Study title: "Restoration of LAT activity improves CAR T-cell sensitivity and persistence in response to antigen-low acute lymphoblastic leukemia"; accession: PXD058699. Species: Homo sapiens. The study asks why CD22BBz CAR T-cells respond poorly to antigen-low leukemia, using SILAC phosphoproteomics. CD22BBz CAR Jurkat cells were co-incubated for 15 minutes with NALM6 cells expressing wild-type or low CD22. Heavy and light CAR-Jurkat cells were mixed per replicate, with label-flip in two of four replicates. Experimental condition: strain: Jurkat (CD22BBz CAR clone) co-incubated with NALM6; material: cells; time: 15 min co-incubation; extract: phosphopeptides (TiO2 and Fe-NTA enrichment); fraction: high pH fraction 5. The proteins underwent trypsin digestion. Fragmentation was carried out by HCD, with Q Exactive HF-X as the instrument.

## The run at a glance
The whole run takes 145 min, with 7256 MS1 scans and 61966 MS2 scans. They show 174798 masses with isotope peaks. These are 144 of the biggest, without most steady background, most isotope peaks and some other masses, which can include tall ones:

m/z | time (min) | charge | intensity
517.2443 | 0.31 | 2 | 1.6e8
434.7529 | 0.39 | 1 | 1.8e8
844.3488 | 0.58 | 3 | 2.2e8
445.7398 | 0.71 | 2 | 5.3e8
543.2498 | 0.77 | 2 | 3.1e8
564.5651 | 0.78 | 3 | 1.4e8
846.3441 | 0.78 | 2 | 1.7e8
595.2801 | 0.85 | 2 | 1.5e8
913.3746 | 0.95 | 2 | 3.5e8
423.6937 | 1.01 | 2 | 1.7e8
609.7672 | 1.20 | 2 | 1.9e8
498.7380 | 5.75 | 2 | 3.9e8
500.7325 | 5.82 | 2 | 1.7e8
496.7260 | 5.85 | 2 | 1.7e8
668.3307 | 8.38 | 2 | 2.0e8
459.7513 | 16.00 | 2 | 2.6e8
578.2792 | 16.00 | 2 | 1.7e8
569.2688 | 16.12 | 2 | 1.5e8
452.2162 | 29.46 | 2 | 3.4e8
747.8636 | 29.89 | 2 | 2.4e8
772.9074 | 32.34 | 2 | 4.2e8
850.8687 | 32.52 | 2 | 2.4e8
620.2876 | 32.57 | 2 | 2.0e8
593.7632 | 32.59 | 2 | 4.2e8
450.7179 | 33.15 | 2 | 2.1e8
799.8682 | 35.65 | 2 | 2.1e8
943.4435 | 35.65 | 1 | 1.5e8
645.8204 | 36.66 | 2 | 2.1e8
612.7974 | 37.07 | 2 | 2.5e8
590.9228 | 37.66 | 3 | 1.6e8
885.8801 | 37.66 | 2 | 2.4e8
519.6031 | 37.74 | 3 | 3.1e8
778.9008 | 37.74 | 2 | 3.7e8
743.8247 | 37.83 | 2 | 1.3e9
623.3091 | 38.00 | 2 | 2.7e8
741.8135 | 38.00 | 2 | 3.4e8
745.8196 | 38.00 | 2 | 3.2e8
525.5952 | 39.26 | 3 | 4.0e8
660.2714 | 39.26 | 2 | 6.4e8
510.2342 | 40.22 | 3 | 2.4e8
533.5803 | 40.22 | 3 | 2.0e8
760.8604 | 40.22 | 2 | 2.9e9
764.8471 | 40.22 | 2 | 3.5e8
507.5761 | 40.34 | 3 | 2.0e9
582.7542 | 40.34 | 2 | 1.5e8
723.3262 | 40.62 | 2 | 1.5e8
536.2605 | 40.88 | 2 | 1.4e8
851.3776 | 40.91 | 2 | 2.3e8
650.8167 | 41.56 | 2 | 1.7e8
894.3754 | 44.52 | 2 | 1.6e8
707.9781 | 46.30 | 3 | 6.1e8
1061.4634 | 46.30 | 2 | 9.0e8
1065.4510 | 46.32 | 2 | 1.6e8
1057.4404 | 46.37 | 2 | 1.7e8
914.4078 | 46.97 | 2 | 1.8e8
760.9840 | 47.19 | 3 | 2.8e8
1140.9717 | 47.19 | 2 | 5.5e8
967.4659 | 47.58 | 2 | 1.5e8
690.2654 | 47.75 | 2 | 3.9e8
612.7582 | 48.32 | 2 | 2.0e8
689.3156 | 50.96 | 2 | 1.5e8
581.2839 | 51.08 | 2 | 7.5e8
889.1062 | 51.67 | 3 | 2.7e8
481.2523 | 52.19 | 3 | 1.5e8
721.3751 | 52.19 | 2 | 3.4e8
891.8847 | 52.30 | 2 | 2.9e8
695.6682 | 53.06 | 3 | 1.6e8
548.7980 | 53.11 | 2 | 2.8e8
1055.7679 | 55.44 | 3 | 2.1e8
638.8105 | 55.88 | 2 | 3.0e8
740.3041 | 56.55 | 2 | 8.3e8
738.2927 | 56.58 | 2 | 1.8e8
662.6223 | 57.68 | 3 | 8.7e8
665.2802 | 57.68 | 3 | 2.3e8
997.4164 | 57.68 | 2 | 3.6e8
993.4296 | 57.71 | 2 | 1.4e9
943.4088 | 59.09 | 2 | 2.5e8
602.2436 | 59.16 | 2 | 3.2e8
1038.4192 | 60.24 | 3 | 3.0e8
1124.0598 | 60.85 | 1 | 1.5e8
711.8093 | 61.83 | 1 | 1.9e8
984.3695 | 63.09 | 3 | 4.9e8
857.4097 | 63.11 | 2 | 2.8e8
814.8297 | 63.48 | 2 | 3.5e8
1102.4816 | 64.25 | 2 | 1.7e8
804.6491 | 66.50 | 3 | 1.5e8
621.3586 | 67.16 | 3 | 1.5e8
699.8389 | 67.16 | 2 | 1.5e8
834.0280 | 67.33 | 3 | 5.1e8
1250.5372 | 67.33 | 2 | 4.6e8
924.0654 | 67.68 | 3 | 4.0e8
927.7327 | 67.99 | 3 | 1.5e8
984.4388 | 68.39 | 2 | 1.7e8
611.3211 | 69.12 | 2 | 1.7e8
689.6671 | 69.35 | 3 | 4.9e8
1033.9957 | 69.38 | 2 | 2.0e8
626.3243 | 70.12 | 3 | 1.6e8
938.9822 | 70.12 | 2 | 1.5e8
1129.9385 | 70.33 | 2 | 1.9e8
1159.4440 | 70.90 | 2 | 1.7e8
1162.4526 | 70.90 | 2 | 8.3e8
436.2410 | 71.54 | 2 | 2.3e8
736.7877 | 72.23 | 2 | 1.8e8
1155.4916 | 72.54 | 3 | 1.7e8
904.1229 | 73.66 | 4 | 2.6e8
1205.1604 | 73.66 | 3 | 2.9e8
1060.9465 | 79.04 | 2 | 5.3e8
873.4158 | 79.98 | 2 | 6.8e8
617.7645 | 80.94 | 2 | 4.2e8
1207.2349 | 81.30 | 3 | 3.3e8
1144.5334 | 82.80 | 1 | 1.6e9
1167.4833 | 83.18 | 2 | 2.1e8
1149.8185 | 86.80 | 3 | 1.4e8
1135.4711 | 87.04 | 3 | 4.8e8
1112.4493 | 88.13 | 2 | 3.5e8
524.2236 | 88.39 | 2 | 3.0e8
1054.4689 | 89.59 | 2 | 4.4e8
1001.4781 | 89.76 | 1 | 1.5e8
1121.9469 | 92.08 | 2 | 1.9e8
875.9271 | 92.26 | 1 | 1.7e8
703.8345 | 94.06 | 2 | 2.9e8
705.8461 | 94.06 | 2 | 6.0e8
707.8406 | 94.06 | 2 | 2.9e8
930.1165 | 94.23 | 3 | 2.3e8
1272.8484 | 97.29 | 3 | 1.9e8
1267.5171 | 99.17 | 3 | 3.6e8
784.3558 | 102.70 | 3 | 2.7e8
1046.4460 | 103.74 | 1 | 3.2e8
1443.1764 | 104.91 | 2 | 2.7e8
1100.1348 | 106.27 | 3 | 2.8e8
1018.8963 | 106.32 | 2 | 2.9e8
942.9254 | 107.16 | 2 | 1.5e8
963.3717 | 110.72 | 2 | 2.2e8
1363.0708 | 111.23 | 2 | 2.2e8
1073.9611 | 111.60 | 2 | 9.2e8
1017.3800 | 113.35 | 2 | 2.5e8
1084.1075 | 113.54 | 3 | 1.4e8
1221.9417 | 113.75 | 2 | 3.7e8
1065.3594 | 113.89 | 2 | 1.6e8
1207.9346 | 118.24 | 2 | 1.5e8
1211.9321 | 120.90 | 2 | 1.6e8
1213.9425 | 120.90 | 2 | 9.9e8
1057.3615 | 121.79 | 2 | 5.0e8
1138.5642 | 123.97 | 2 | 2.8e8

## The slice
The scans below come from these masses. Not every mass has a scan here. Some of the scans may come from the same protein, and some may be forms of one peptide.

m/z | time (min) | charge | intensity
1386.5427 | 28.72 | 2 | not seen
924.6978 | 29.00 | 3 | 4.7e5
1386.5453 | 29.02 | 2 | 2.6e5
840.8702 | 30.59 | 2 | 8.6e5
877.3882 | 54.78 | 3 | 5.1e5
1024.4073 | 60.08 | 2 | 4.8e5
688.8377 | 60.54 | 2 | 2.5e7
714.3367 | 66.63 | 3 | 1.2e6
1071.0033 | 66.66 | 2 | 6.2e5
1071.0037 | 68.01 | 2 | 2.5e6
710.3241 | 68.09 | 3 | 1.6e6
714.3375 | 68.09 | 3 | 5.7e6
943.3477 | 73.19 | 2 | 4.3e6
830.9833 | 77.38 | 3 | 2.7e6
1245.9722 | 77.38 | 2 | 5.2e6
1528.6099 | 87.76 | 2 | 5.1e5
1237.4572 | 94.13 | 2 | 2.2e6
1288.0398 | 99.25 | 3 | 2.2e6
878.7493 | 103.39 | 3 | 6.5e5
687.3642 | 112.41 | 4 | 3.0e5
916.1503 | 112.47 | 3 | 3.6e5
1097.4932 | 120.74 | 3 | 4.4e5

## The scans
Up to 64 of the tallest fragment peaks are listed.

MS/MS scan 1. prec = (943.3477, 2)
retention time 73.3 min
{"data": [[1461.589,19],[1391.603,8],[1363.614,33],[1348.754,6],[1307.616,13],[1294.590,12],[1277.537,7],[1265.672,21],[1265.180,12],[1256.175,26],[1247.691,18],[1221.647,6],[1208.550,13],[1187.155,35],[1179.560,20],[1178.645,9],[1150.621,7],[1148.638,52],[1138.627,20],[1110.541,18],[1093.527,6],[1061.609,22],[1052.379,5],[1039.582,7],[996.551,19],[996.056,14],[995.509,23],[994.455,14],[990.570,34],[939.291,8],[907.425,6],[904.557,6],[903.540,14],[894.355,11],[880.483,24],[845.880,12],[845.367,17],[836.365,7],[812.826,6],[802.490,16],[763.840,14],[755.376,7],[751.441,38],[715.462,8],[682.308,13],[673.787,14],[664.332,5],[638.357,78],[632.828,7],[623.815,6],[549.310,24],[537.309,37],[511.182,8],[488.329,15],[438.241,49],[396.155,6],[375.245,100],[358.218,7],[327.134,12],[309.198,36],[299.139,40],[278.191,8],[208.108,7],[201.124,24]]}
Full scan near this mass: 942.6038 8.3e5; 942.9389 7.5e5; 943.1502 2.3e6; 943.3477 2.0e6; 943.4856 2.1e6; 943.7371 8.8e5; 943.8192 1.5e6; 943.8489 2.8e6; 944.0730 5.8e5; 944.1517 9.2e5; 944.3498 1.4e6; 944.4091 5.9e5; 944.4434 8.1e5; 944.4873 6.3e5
Match: YYS(+79.97)DS(+79.97)DDELTVEQR(+6.02)
How sure: confident
Protein: Biorientation of chromosomes in cell division protein 1-like 1 (BOD1L1, Q8NFC6)
Peak labels: 309.198 [y2], 438.241 [y3], 537.309 [y4], 638.357 [y5], 751.441 [y6], 880.483 [y7], 995.509 [y8], 1110.541 [y9], 1277.537 [y10], 327.134 [b2], 1179.560 [y10-H3PO4], 1294.590 [y11-H3PO4], 1461.589 [y12-H3PO4], 812.826 [y13-H3PO4++], 396.155 [b3-H3PO4], 511.182 [b4-H3PO4], 299.139 [a2], 894.355 [precursor-H3PO4++]

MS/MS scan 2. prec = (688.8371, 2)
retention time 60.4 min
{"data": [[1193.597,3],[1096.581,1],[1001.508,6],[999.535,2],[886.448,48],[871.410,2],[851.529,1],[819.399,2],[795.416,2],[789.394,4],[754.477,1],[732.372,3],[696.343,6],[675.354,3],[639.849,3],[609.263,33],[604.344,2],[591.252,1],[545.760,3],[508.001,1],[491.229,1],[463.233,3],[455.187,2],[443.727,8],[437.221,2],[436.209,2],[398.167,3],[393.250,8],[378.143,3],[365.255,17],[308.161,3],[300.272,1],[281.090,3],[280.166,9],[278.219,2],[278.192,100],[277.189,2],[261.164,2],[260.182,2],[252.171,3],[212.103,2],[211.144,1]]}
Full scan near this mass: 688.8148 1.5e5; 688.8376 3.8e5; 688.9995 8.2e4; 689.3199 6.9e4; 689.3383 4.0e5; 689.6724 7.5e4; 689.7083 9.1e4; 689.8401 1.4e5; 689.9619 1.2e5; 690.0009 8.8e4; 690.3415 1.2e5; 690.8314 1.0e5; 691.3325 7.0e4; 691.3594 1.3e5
Match: LS(+79.97)PLPGGPGAGDPR(+6.02)
How sure: confident
Protein: NGFI-A-binding protein 2 (NAB2, Q15742)
Peak labels: 278.192 [y2], 675.354 [y7], 732.372 [y8], 789.394 [y9], 886.448 [y10], 443.727 [y10++], 999.535 [y11], 1096.581 [y12], 281.090 [b2], 378.143 [b3], 491.229 [b4], 260.182 [y2-H2O], 261.164 [y2-NH3], 280.166 [b3-H3PO4], 393.250 [b4-H3PO4], 604.344 [b7-H3PO4], 1001.508 [b12-H3PO4], 463.233 [a4], 639.849 [precursor-H3PO4++], 211.144 [internal PL], 212.103 [internal PGG], 398.167 [internal PGAGD]

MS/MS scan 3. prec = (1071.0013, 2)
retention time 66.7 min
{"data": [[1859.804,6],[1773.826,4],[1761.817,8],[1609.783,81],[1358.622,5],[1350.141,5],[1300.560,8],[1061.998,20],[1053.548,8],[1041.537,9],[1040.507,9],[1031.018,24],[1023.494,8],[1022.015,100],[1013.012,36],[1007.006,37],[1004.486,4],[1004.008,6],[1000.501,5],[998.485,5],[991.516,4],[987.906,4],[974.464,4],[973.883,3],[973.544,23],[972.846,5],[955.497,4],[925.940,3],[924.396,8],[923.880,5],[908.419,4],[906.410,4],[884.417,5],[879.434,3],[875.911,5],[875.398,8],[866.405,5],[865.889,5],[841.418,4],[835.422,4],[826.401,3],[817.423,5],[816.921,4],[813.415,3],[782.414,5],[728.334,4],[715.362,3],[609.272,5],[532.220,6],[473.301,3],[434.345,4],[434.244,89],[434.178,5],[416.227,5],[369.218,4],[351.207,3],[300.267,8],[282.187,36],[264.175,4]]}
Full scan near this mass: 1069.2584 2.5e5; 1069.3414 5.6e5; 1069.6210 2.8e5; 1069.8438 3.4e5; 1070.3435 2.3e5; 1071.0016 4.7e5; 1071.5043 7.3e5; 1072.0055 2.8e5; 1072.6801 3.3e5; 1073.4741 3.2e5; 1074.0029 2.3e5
Match: R(+6.02)TST(+79.97)PVIMEGVQEETDTR(+6.02)
How sure: likely
Protein: Biorientation of chromosomes in cell division protein 1-like 1 (BOD1L1, Q8NFC6), if the peptide is right
Peak labels: 282.187 [y2], 884.417 [y7], 1040.507 [y9], 1300.560 [y11], 1609.783 [y14], 264.175 [b2], 351.207 [b3], 532.220 [b4], 728.334 [b6], 841.418 [b7], 1859.804 [b16], 866.405 [y7-H2O], 434.244 [b4-H3PO4], 1761.817 [b16-H3PO4], 1022.015 [precursor-H3PO4++], 1061.998 [precursor-H2O++]

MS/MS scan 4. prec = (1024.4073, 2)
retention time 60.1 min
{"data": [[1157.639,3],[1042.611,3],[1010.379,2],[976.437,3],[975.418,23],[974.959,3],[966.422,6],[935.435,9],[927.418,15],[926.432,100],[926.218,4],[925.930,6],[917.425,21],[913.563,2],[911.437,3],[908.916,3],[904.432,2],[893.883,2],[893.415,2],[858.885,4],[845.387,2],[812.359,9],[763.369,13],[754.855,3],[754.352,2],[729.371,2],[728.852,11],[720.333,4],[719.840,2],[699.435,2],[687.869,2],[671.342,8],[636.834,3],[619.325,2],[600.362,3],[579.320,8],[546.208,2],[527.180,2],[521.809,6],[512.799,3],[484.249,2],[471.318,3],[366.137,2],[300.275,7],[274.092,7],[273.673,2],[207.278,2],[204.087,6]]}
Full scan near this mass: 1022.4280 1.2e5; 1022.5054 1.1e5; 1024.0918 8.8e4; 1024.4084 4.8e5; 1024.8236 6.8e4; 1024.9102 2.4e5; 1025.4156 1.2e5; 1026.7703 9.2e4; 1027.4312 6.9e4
Against scan 1, the neutral mass is about 162.12 Da heavier. Moved by the same mass: that scan's y2 to 471.318 (y3 here), y3 to 600.362 (y4 here), y4 to 699.435 (y5 here), y6 to 913.563 (y7 here), y7 to 1042.611 (y8 here).
Match: YYS(+79.97)DS(+79.97)DDELTVEQR(+6.02)R(+6.02)
How sure: confident
Protein: Biorientation of chromosomes in cell division protein 1-like 1 (BOD1L1, Q8NFC6)
Peak labels: 471.318 [y3], 600.362 [y4], 699.435 [y5], 913.563 [y7], 1042.611 [y8], 521.809 [y8++], 1157.639 [y9], 579.320 [y9++], 636.834 [y10++], 720.333 [y11++], 512.799 [y8-H2O++], 671.342 [y11-H3PO4++], 728.852 [y12-H3PO4++], 812.359 [y13-H3PO4++], 893.883 [y14-H3PO4++], 975.418 [precursor-H3PO4++]

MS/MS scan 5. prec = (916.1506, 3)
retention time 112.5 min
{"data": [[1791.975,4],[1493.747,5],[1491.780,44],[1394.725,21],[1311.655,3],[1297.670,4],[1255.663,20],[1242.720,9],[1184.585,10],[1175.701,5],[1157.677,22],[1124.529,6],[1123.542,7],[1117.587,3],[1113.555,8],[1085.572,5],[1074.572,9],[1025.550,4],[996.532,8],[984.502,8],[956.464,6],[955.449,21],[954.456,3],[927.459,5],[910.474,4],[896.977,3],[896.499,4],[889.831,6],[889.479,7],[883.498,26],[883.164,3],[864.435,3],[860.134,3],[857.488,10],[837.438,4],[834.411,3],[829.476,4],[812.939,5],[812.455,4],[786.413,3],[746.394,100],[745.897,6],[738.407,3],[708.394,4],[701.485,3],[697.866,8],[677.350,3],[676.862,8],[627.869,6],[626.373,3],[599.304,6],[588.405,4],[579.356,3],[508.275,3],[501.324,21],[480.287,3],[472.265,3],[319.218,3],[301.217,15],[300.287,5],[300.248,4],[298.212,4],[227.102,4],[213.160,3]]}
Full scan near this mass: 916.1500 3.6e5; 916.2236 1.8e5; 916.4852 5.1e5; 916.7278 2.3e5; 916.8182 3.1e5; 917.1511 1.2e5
Match: VGR(+6.02)LS(+79.97)PC(+57.02)VPAK(+4.03)PPLAEFEEGLLDR(+6.02)
How sure: confident
Protein: NGFI-A-binding protein 2 (NAB2, Q15742)
Peak labels: 579.356 [y5], 708.394 [y6], 837.438 [y7], 984.502 [y8], 1113.555 [y9], 1184.585 [y10], 1297.670 [y11], 1394.725 [y12], 697.866 [y12++], 1491.780 [y13], 746.394 [y13++], 812.455 [y14++], 1791.975 [y16], 896.499 [y16++], 1074.572 [y19++], 319.218 [b3], 599.304 [b5], 955.449 [b8], 1123.542 [b10], 1255.663 [b11], 676.862 [b12++], 501.324 [b5-H3PO4], 1157.677 [b11-H3PO4], 627.869 [b12-H3PO4++], 927.459 [a8], 883.498 [precursor-H3PO4+++], 910.474 [precursor-NH3+++], 301.217 [internal PAK(+4.03)], 508.275 [internal PPLAE]

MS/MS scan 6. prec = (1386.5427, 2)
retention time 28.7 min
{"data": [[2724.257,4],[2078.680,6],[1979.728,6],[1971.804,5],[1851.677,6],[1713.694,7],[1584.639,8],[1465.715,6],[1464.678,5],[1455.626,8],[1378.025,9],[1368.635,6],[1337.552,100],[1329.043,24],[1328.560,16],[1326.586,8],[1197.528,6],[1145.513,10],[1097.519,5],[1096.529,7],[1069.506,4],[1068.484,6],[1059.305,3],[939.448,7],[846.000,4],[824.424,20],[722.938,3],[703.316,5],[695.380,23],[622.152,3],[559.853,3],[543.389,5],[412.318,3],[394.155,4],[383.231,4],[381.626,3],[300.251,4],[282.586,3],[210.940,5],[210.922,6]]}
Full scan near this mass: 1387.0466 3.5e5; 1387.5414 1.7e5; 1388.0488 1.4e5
Match: K(+4.03)EQES(+79.97)DEEEEEEEEDEPSGATTR(+6.02)
How sure: confident
Protein: Biorientation of chromosomes in cell division protein 1-like 1 (BOD1L1, Q8NFC6)
Peak labels: 383.231 [y3], 695.380 [y7], 824.424 [y8], 939.448 [y9], 1068.484 [y10], 1197.528 [y11], 1326.586 [y12], 1455.626 [y13], 1584.639 [y14], 1713.694 [y15], 1971.804 [y17], 703.316 [b6-H3PO4], 1979.728 [b16-H3PO4], 1337.552 [precursor-H3PO4++], 1378.025 [precursor-NH3++]

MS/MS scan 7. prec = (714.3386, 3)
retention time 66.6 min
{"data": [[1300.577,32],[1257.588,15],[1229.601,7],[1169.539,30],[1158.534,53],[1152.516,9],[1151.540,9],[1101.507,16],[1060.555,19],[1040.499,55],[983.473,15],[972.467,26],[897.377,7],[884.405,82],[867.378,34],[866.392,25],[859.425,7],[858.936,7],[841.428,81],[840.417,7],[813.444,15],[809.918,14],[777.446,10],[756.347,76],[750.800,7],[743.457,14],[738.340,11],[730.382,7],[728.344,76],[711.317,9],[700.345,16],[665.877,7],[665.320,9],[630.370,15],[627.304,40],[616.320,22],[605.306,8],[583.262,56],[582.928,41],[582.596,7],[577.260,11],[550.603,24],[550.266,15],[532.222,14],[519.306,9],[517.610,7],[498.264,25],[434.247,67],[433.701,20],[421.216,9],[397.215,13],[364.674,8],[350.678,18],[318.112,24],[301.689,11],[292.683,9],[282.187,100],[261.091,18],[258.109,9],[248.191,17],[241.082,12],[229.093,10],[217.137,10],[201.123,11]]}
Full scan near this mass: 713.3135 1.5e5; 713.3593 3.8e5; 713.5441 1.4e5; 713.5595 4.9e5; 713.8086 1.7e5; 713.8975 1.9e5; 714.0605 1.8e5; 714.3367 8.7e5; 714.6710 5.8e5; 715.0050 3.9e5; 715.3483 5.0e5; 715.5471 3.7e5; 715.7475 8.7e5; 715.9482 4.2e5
Match: R(+6.02)TST(+79.97)PVIMEGVQEETDTR(+6.02)
How sure: possible
Other possibilities: R(+6.02)TS(+79.97)TPVIMEGVQEETDTR(+6.02) (unlikely); R(+6.02)T(+79.97)STPVIMEGVQEETDTR(+6.02) (unlikely)
Positional isomers that this scan does not fully resolve.
Protein: Biorientation of chromosomes in cell division protein 1-like 1 (BOD1L1, Q8NFC6)
Peak labels (best match): 282.187 [y2], 397.215 [y3], 498.264 [y4], 627.304 [y5], 756.347 [y6], 884.405 [y7], 983.473 [y8], 1040.499 [y9], 1169.539 [y10], 1300.577 [y11], 532.222 [b4], 728.344 [b6], 364.674 [b6++], 841.428 [b7], 421.216 [b7++], 972.467 [b8], 1101.507 [b9], 1158.534 [b10], 738.340 [y6-H2O], 866.392 [y7-H2O], 867.378 [y7-NH3], 433.701 [y7-H2O++], 1152.516 [y10-NH3], 434.247 [b4-H3PO4], 630.370 [b6-H3PO4], 711.317 [b6-NH3], 743.457 [b7-H3PO4], 1060.555 [b10-H3PO4], 700.345 [a6], 258.109 [internal QE], 261.091 [internal ME], 318.112 [internal MEG]

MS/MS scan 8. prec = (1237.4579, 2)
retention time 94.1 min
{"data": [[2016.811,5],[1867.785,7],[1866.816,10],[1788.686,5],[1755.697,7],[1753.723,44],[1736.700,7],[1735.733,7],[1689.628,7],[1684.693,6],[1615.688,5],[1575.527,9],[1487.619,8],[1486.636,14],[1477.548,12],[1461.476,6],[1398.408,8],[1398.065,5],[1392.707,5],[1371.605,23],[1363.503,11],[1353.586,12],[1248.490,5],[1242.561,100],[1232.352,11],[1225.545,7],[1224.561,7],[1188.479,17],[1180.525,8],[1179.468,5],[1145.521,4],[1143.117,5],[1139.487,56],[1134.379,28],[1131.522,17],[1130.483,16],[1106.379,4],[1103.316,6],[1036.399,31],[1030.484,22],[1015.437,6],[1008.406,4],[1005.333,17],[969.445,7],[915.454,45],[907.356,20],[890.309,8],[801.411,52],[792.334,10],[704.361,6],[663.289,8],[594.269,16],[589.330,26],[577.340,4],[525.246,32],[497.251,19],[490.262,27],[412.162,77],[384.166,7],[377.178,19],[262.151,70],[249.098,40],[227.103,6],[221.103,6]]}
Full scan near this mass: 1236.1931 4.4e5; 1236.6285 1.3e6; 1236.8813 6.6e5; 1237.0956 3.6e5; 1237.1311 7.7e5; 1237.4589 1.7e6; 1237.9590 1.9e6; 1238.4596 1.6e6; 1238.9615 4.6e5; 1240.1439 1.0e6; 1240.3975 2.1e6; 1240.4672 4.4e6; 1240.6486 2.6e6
Match: (-17.03)-QHYLS(+79.97)S(+79.97)EDEPDDNPDVLDSR
How sure: confident
Protein: Biorientation of chromosomes in cell division protein 1-like 1 (BOD1L1, Q8NFC6)
Peak labels: 262.151 [y2], 377.178 [y3], 490.262 [y4], 589.330 [y5], 704.361 [y6], 801.411 [y7], 915.454 [y8], 1030.484 [y9], 1242.561 [y11], 1371.605 [y12], 1486.636 [y13], 1615.688 [y14], 249.098 [b2], 412.162 [b3], 525.246 [b4], 1103.316 [b8], 1232.352 [b9], 1224.561 [y11-H2O], 1225.545 [y11-NH3], 1353.586 [y12-H2O], 1684.693 [y15-H3PO4], 594.269 [b5-H3PO4], 890.309 [b7-H3PO4], 1005.333 [b8-H3PO4], 1134.379 [b9-H3PO4], 1461.476 [b12-H3PO4], 1575.527 [b13-H3PO4], 221.103 [a2], 384.166 [a3], 497.251 [a4], 1188.479 [precursor-H3PO4++], 227.103 [internal EP]

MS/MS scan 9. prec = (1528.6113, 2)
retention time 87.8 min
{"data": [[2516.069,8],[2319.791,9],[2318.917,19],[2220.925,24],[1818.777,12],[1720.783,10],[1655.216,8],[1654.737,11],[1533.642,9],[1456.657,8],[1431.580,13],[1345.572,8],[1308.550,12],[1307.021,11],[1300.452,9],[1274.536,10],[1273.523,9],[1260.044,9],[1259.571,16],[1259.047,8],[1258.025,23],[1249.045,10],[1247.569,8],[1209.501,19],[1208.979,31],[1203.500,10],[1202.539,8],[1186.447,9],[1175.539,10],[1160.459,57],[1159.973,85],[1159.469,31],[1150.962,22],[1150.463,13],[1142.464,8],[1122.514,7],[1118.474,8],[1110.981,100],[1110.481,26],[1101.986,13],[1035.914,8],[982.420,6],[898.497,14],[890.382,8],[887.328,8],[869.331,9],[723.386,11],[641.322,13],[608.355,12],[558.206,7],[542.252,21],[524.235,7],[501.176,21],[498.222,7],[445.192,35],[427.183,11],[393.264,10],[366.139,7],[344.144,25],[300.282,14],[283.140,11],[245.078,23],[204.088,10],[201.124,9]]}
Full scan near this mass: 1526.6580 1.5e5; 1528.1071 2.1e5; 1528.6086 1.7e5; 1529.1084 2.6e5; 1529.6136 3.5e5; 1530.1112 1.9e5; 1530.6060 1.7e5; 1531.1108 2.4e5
Match: DEVTPVPGGC(+57.02)EGPMTSAAS(+79.97)DQS(+79.97)DSQLEK(+4.03)
How sure: possible
Other possibilities: DEVTPVPGGC(+57.02)EGPMTS(+79.97)AASDQS(+79.97)DSQLEK(+4.03) (unlikely)
Positional isomers that this scan does not fully resolve.
Protein: Biorientation of chromosomes in cell division protein 1-like 1 (BOD1L1, Q8NFC6)
Peak labels (best match): 393.264 [y3], 608.355 [y5], 723.386 [y6], 890.382 [y7], 1300.452 [y10], 245.078 [b2], 344.144 [b3], 445.192 [b4], 542.252 [b5], 641.322 [b6], 1273.523 [y11-H3PO4], 1431.580 [y13-H3PO4], 1159.469 [y22-H3PO4++], 1208.979 [y23-H3PO4++], 427.183 [b4-H2O], 524.235 [b5-H2O], 501.176 [internal PGGC(+57.02)E], 1159.973 [y22-H3PO4++ isotope], 1274.536 [y11-H3PO4 isotope]

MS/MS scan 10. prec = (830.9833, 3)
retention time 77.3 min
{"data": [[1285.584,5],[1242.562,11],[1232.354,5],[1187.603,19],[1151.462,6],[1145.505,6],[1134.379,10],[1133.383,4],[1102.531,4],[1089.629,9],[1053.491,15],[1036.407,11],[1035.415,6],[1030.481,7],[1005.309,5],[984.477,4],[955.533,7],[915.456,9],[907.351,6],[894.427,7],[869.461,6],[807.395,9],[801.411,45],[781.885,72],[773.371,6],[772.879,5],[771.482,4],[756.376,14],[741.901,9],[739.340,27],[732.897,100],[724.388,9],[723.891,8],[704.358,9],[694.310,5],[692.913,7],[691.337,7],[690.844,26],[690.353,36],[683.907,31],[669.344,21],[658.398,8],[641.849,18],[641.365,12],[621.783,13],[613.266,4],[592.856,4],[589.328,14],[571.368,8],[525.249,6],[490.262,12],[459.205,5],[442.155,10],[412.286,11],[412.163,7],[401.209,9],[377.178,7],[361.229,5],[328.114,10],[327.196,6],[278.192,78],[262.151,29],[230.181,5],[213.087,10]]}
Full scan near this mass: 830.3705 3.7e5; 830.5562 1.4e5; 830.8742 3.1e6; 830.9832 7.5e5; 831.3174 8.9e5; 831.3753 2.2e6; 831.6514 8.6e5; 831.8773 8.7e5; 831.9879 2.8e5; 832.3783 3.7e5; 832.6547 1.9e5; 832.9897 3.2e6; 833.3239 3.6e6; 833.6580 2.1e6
Compared with scan 8, the neutral mass is about 17.03 Da heavier. Recurring here: that scan's y3, y4, y5, y6, y7, y8, y9 and y11.
Match: QHYLS(+79.97)S(+79.97)EDEPDDNPDVLDSR
How sure: probable
Other possibilities: QHY(+79.97)LS(+79.97)SEDEPDDNPDVLDSR (unlikely)
Positional isomers that this scan does not fully resolve.
Protein: Biorientation of chromosomes in cell division protein 1-like 1 (BOD1L1, Q8NFC6)
Peak labels (best match): 262.151 [y2], 377.178 [y3], 490.262 [y4], 589.328 [y5], 704.358 [y6], 801.411 [y7], 401.209 [y7++], 915.456 [y8], 1030.481 [y9], 1145.505 [y10], 1242.562 [y11], 621.783 [y11++], 1005.309 [b7], 613.266 [y11-NH3++], 412.163 [b3-NH3], 525.249 [b4-NH3], 1232.354 [b9-NH3], 328.114 [internal PDD], 442.155 [internal PDDN]

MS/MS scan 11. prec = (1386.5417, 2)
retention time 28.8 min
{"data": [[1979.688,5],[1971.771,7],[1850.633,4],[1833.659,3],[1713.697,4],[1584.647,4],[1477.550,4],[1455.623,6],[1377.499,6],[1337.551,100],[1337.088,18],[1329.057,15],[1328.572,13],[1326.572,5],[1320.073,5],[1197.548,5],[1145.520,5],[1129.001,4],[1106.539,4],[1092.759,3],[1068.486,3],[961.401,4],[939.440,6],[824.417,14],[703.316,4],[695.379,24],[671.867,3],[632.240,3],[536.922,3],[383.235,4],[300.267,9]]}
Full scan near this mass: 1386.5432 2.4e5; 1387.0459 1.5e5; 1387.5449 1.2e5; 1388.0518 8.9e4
Same precursor as scan 6 and at about the same time. Shared peaks include scan 6's y9, y10, y11, y12, y13, y14, y15 and y17.
Match: K(+4.03)EQES(+79.97)DEEEEEEEEDEPSGATTR(+6.02)
How sure: confident
Protein: Biorientation of chromosomes in cell division protein 1-like 1 (BOD1L1, Q8NFC6)
Peak labels: 383.235 [y3], 695.379 [y7], 824.417 [y8], 939.440 [y9], 1068.486 [y10], 1197.548 [y11], 1326.572 [y12], 1455.623 [y13], 1584.647 [y14], 1713.697 [y15], 1971.771 [y17], 1833.659 [b14], 703.316 [b6-H3PO4], 961.401 [b8-H3PO4], 1477.550 [b12-H3PO4], 1337.551 [precursor-H3PO4++]

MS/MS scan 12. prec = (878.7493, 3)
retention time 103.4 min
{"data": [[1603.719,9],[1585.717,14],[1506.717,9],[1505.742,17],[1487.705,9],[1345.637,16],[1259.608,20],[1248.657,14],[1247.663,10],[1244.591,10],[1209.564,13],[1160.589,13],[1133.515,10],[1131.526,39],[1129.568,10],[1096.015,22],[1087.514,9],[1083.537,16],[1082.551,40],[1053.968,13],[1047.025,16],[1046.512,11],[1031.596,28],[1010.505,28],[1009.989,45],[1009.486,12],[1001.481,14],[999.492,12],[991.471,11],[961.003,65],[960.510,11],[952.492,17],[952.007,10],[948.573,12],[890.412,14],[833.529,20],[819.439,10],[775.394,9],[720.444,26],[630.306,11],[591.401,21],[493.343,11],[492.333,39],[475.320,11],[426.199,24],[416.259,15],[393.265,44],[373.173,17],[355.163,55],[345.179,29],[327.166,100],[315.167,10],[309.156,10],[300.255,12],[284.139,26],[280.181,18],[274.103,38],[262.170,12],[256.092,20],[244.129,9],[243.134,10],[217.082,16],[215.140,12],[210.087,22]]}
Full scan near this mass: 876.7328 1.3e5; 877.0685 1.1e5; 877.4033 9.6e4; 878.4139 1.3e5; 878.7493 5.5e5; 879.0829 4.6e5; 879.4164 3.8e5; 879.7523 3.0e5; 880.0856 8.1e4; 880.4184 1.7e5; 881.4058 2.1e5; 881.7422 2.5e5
Match: ESGVAGDPWK(+4.03)EETDT(+79.97)DLEVVLEK(+4.03)
How sure: confident
Protein: Lysine-rich nucleolar protein 1 (KNOP1, Q1ED39)
Peak labels: 280.181 [y2], 393.265 [y3], 492.333 [y4], 591.401 [y5], 720.444 [y6], 833.529 [y7], 948.573 [y8], 1129.568 [y9], 1244.591 [y10], 1345.637 [y11], 1603.719 [y13], 1009.989 [y16++], 1096.015 [y18++], 1131.526 [y19++], 1209.564 [y21++], 217.082 [b2], 274.103 [b3], 373.173 [b4], 262.170 [y2-H2O], 1031.596 [y9-H3PO4], 1247.663 [y11-H3PO4], 1505.742 [y13-H3PO4], 1585.717 [y13-H2O], 819.439 [y14-H3PO4++], 961.003 [y16-H3PO4++], 1001.481 [y16-NH3++], 1047.025 [y18-H3PO4++], 1087.514 [y18-NH3++], 1082.551 [y19-H3PO4++], 1160.589 [y21-H3PO4++], 256.092 [b3-H2O], 355.163 [b4-H2O], 426.199 [b5-H2O], 345.179 [a4], 215.140 [internal LE-CO], 243.134 [internal LE], 244.129 [internal SGV], 284.139 [internal PW], 315.167 [internal SGVA], 416.259 [internal PWK(+4.03)], 775.394 [internal PWK(+4.03)EET], 1248.657 [y11-H3PO4 isotope]

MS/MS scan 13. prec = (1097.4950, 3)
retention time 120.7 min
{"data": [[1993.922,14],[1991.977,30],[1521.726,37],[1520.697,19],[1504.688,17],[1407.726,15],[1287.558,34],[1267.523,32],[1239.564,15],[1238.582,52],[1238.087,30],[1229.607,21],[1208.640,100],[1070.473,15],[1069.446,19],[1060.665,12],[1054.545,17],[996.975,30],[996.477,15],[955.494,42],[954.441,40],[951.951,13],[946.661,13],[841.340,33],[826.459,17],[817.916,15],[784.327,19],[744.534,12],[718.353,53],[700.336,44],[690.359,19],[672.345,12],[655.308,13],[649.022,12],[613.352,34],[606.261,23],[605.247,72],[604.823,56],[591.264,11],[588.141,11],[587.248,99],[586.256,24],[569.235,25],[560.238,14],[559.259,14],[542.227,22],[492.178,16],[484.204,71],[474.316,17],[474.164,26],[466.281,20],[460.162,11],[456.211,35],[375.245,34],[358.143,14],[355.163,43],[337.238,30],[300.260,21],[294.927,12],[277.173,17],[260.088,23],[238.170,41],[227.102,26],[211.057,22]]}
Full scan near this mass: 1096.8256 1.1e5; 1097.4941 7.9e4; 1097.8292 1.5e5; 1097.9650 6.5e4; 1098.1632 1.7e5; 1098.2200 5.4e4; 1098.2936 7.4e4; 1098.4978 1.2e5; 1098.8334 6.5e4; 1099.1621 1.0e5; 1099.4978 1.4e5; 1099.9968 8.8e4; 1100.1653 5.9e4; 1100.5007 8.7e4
Match: SGDMTLIPEQEPMEIDS(+79.97)EPGVENVFEVSK(+4.03)
How sure: confident
Protein: Biorientation of chromosomes in cell division protein 1-like 1 (BOD1L1, Q8NFC6)
Peak labels: 238.170 [y2], 337.238 [y3], 466.281 [y4], 613.352 [y5], 826.459 [y7], 955.494 [y8], 1208.640 [y11], 604.823 [y11++], 1504.688 [y13], 260.088 [b3], 492.178 [b5], 718.353 [b7], 1521.726 [y14-H3PO4], 817.916 [y15-H3PO4++], 1991.977 [y18-H3PO4], 996.477 [y18-H3PO4++], 1238.087 [y22-H3PO4++], 474.164 [b5-H2O], 587.248 [b6-H2O], 700.336 [b7-H2O], 227.102 [internal PE], 355.163 [internal PEQ], 358.143 [internal EPM], 484.204 [internal PEQE], 586.256 [internal PMEID], 996.975 [y18-H3PO4++ isotope], 1238.582 [y22-H3PO4++ isotope]

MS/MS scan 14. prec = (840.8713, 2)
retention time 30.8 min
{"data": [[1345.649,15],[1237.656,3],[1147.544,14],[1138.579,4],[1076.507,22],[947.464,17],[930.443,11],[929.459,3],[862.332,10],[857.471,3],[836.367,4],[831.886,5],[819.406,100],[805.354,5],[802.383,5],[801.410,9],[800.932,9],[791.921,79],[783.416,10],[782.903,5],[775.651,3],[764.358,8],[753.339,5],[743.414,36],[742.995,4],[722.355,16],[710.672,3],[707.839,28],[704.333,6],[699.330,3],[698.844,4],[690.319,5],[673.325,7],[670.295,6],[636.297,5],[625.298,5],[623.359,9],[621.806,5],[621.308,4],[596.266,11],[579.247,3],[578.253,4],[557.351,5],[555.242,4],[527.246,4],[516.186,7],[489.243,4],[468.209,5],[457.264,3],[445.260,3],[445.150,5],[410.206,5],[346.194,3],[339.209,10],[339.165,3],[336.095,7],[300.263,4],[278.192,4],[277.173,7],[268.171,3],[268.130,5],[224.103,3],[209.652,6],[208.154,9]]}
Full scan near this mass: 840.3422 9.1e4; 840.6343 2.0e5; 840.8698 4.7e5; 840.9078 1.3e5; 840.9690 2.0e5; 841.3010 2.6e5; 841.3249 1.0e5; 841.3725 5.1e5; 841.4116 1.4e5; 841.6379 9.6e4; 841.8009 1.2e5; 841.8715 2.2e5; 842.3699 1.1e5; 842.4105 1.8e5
Match: APS(+79.97)PTAEQPPGGGDSAR(+6.02)
How sure: confident
Protein: NGFI-A-binding protein 2 (NAB2, Q15742)
Peak labels: 339.209 [y3], 625.298 [y7], 722.355 [y8], 819.406 [y9], 410.206 [y9++], 947.464 [y10], 1076.507 [y11], 1147.544 [y12], 1345.649 [y14], 673.325 [y14++], 805.354 [y16++], 336.095 [b3], 862.332 [b8], 802.383 [y9-NH3], 929.459 [y10-H2O], 930.443 [y10-NH3], 707.839 [y15-H3PO4++], 516.186 [b5-H2O], 636.297 [b7-H3PO4], 764.358 [b8-H3PO4], 527.246 [internal PTAEQ]

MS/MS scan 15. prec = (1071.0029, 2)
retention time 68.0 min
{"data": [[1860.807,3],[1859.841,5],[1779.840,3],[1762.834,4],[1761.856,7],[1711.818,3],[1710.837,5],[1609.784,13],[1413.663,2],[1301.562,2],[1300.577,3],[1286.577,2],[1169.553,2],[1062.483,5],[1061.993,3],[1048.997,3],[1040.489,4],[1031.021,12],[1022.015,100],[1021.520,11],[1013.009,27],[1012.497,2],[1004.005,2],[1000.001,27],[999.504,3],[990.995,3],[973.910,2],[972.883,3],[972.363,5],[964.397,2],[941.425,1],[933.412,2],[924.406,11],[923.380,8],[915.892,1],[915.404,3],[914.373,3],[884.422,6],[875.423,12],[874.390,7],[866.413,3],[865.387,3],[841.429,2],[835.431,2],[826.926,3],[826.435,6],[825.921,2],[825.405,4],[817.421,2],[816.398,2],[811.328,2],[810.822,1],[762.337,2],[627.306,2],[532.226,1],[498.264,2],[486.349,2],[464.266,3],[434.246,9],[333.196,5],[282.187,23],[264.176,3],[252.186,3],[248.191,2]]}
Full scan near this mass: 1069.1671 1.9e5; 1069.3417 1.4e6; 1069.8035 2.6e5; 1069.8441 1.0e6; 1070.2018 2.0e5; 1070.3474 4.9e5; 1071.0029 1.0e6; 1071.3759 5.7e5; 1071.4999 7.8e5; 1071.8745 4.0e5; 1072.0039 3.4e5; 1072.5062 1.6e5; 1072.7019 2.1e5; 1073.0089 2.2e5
Match: R(+6.02)TS(+79.97)TPVIMEGVQEETDTR(+6.02)
How sure: probable
Other possibilities: R(+6.02)T(+79.97)STPVIMEGVQEETDTR(+6.02) (unlikely); R(+6.02)TST(+79.97)PVIMEGVQEETDTR(+6.02) (unlikely)
Positional isomers that this scan does not fully resolve.
Protein: Biorientation of chromosomes in cell division protein 1-like 1 (BOD1L1, Q8NFC6)
Peak labels (best match): 282.187 [y2], 498.264 [y4], 627.306 [y5], 1040.489 [y9], 1169.553 [y10], 1300.577 [y11], 1413.663 [y12], 1609.784 [y14], 1710.837 [y15], 264.176 [b2], 532.226 [b4], 841.429 [b7], 1859.841 [b16], 1779.840 [y16-H3PO4], 1860.807 [y16-NH3], 333.196 [b3-H3PO4], 434.246 [b4-H3PO4], 1761.856 [b16-H3PO4], 1022.015 [precursor-H3PO4++], 1061.993 [precursor-H2O++], 1062.483 [precursor-NH3++]

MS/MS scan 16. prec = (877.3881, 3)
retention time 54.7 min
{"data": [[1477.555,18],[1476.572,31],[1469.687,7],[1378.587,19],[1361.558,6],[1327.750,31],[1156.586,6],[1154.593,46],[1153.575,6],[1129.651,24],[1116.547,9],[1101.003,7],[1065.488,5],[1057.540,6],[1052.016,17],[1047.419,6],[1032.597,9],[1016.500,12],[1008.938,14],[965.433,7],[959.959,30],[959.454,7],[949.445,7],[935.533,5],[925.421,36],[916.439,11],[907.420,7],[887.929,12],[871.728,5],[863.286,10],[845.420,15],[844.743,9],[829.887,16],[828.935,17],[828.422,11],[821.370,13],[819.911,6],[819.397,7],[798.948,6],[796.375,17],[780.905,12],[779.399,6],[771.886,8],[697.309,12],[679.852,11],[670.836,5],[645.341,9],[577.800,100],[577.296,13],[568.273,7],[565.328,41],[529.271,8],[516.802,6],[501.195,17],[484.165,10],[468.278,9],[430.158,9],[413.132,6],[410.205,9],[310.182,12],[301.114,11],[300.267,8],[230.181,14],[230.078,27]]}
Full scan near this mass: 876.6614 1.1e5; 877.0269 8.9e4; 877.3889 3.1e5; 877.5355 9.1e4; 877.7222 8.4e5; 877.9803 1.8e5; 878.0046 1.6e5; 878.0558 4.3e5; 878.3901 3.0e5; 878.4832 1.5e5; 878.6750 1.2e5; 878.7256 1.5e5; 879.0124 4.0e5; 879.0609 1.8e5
Match: DNAEAISGHS(+79.97)VEADPK(+4.03)EVEEEER(+6.02)
How sure: confident
Protein: Biorientation of chromosomes in cell division protein 1-like 1 (BOD1L1, Q8NFC6)
Peak labels: 310.182 [y2], 568.273 [y4], 697.309 [y5], 796.375 [y6], 925.421 [y7], 1057.540 [y8], 529.271 [y8++], 1154.593 [y9], 577.800 [y9++], 670.836 [y11++], 1469.687 [y12], 965.433 [y16++], 1008.938 [y17++], 1065.488 [y18++], 1101.003 [y19++], 230.078 [b2], 301.114 [b3], 430.158 [b4], 501.195 [b5], 1476.572 [b14], 907.420 [y7-H2O], 819.397 [y14-H3PO4++], 887.929 [y15-H3PO4++], 916.439 [y16-H3PO4++], 959.959 [y17-H3PO4++], 1016.500 [y18-H3PO4++], 1052.016 [y19-H3PO4++], 1116.547 [y20-H3PO4++], 413.132 [b4-NH3], 484.165 [b5-NH3], 1378.587 [b14-H3PO4], 230.181 [internal PK(+4.03)]

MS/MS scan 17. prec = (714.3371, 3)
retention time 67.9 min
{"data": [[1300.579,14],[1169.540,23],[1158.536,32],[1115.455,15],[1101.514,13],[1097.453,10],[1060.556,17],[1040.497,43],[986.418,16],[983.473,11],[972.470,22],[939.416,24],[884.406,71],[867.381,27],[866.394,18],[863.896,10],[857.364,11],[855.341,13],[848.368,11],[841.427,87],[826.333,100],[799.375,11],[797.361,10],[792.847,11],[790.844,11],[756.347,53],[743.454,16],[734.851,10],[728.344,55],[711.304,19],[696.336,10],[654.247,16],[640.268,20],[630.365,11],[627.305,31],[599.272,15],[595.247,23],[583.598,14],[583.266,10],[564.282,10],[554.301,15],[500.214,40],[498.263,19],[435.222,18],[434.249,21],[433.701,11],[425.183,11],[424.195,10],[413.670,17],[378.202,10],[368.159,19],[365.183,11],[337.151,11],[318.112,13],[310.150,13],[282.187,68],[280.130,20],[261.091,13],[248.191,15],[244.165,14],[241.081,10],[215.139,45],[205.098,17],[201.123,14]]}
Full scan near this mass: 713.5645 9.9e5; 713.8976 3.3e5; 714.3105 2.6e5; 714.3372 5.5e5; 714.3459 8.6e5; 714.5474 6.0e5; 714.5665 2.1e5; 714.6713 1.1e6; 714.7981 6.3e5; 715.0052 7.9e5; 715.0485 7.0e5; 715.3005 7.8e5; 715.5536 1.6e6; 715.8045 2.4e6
The same neutral mass as scan 15, at another charge and at about the same time. A modification may sit on another residue here, which would move the fragments between the two sites. Recurring here: scan 15's b7, y2, y4, y5, y9, y10 and y11.
Match: R(+6.02)TST(+79.97)PVIMEGVQEETDTR(+6.02)
How sure: possible
Other possibilities: R(+6.02)TS(+79.97)TPVIMEGVQEETDTR(+6.02) (unlikely); R(+6.02)T(+79.97)STPVIMEGVQEETDTR(+6.02) (unlikely)
Positional isomers that this scan does not fully resolve.
Protein: Biorientation of chromosomes in cell division protein 1-like 1 (BOD1L1, Q8NFC6)
Peak labels (best match): 282.187 [y2], 498.263 [y4], 627.305 [y5], 756.347 [y6], 884.406 [y7], 983.473 [y8], 1040.497 [y9], 1169.540 [y10], 1300.579 [y11], 939.416 [y16++], 728.344 [b6], 841.427 [b7], 972.470 [b8], 1101.514 [b9], 1158.536 [b10], 866.394 [y7-H2O], 867.381 [y7-NH3], 433.701 [y7-H2O++], 434.249 [b4-H3PO4], 630.365 [b6-H3PO4], 743.454 [b7-H3PO4], 1060.556 [b10-H3PO4], 863.896 [b15-H2O++], 261.091 [internal ME], 318.112 [internal MEG]

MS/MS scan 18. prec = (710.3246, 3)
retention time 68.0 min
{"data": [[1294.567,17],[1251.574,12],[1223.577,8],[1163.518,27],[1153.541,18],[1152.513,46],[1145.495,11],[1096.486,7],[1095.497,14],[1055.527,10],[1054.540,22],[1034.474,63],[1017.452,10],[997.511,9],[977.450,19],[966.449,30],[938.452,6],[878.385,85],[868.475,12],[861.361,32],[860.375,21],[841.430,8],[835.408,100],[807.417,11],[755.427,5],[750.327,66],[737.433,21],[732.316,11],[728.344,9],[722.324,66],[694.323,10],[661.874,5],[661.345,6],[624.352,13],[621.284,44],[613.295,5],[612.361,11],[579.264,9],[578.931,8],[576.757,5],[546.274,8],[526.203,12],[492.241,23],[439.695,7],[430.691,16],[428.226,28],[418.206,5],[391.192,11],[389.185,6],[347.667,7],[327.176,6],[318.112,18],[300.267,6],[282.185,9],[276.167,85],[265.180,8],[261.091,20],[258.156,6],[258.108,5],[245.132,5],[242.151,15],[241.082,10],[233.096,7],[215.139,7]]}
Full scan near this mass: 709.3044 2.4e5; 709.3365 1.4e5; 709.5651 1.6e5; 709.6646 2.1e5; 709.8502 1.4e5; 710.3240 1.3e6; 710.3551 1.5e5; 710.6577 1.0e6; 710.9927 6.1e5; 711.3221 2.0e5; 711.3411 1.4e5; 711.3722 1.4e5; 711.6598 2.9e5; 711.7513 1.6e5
Match: RTS(+79.97)TPVIMEGVQEETDTR
How sure: possible
Other possibilities: RTST(+79.97)PVIMEGVQEETDTR (unlikely); RT(+79.97)STPVIMEGVQEETDTR (unlikely)
Positional isomers that this scan does not fully resolve.
Protein: Biorientation of chromosomes in cell division protein 1-like 1 (BOD1L1, Q8NFC6)
Peak labels (best match): 276.167 [y2], 391.192 [y3], 492.241 [y4], 621.284 [y5], 750.327 [y6], 878.385 [y7], 439.695 [y7++], 977.450 [y8], 1034.474 [y9], 1163.518 [y10], 1294.567 [y11], 258.156 [b2], 526.203 [b4], 722.324 [b6], 835.408 [b7], 418.206 [b7++], 966.449 [b8], 1095.497 [b9], 1152.513 [b10], 576.757 [b10++], 1251.574 [b11], 732.316 [y6-H2O], 860.375 [y7-H2O], 861.361 [y7-NH3], 430.691 [y7-H2O++], 1017.452 [y9-NH3], 327.176 [b3-H3PO4], 428.226 [b4-H3PO4], 624.352 [b6-H3PO4], 737.433 [b7-H3PO4], 868.475 [b8-H3PO4], 997.511 [b9-H3PO4], 1054.540 [b10-H3PO4], 807.417 [a7], 938.452 [a8], 1223.577 [a11], 233.096 [internal ME-CO], 245.132 [internal IM], 258.108 [internal QE], 261.091 [internal ME], 318.112 [internal MEG]

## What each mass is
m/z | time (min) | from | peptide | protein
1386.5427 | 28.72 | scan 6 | K(+4.03)EQES(+79.97)DEEEEEEEEDEPSGATTR(+6.02) | BOD1L1
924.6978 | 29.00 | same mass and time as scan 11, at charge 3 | K(+4.03)EQES(+79.97)DEEEEEEEEDEPSGATTR(+6.02) | BOD1L1
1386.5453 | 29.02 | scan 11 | K(+4.03)EQES(+79.97)DEEEEEEEEDEPSGATTR(+6.02) | BOD1L1
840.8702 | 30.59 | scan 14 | APS(+79.97)PTAEQPPGGGDSAR(+6.02) | NAB2
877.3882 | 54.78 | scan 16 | DNAEAISGHS(+79.97)VEADPK(+4.03)EVEEEER(+6.02) | BOD1L1
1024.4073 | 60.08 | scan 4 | YYS(+79.97)DS(+79.97)DDELTVEQR(+6.02)R(+6.02) | BOD1L1
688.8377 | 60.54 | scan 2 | LS(+79.97)PLPGGPGAGDPR(+6.02) | NAB2
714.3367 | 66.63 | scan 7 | R(+6.02)TST(+79.97)PVIMEGVQEETDTR(+6.02) (site uncertain) | BOD1L1
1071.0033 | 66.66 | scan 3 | R(+6.02)TST(+79.97)PVIMEGVQEETDTR(+6.02) (uncertain) | BOD1L1, if the peptide is right
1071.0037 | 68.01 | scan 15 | R(+6.02)TS(+79.97)TPVIMEGVQEETDTR(+6.02) (site uncertain) | BOD1L1
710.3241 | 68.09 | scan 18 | RTS(+79.97)TPVIMEGVQEETDTR (site uncertain) | BOD1L1
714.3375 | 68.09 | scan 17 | R(+6.02)TST(+79.97)PVIMEGVQEETDTR(+6.02) (site uncertain) | BOD1L1
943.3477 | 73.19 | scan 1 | YYS(+79.97)DS(+79.97)DDELTVEQR(+6.02) | BOD1L1
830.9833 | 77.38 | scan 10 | QHYLS(+79.97)S(+79.97)EDEPDDNPDVLDSR (site uncertain) | BOD1L1
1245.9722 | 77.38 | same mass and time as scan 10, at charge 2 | QHYLS(+79.97)S(+79.97)EDEPDDNPDVLDSR (site uncertain) | BOD1L1
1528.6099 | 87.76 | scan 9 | DEVTPVPGGC(+57.02)EGPMTSAAS(+79.97)DQS(+79.97)DSQLEK(+4.03) (site uncertain) | BOD1L1
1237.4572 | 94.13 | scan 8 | (-17.03)-QHYLS(+79.97)S(+79.97)EDEPDDNPDVLDSR | BOD1L1
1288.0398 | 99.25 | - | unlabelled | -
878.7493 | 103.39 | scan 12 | ESGVAGDPWK(+4.03)EETDT(+79.97)DLEVVLEK(+4.03) | KNOP1
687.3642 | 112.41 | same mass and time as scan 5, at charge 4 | VGR(+6.02)LS(+79.97)PC(+57.02)VPAK(+4.03)PPLAEFEEGLLDR(+6.02) | NAB2
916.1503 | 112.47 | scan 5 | VGR(+6.02)LS(+79.97)PC(+57.02)VPAK(+4.03)PPLAEFEEGLLDR(+6.02) | NAB2
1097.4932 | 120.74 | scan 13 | SGDMTLIPEQEPMEIDS(+79.97)EPGVENVFEVSK(+4.03) | BOD1L1

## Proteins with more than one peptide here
- Scans 1, 4, 6, 7, 8, 9, 10, 11, 13, 15, 16, 17 and 18: 8 peptides of Biorientation of chromosomes in cell division protein 1-like 1 (BOD1L1, Q8NFC6). These scans cover residues 480-494, 657-674, 1108-1136, 1966-1993, 2744-2766, 2775-2794 and 2982-3004 of its 3051 residues. Scan 3 may belong here too.
- Scans 2, 5 and 14: 3 peptides of NGFI-A-binding protein 2 (NAB2, Q15742). These scans cover residues 4-20, 170-183 and 475-498 of its 525 residues.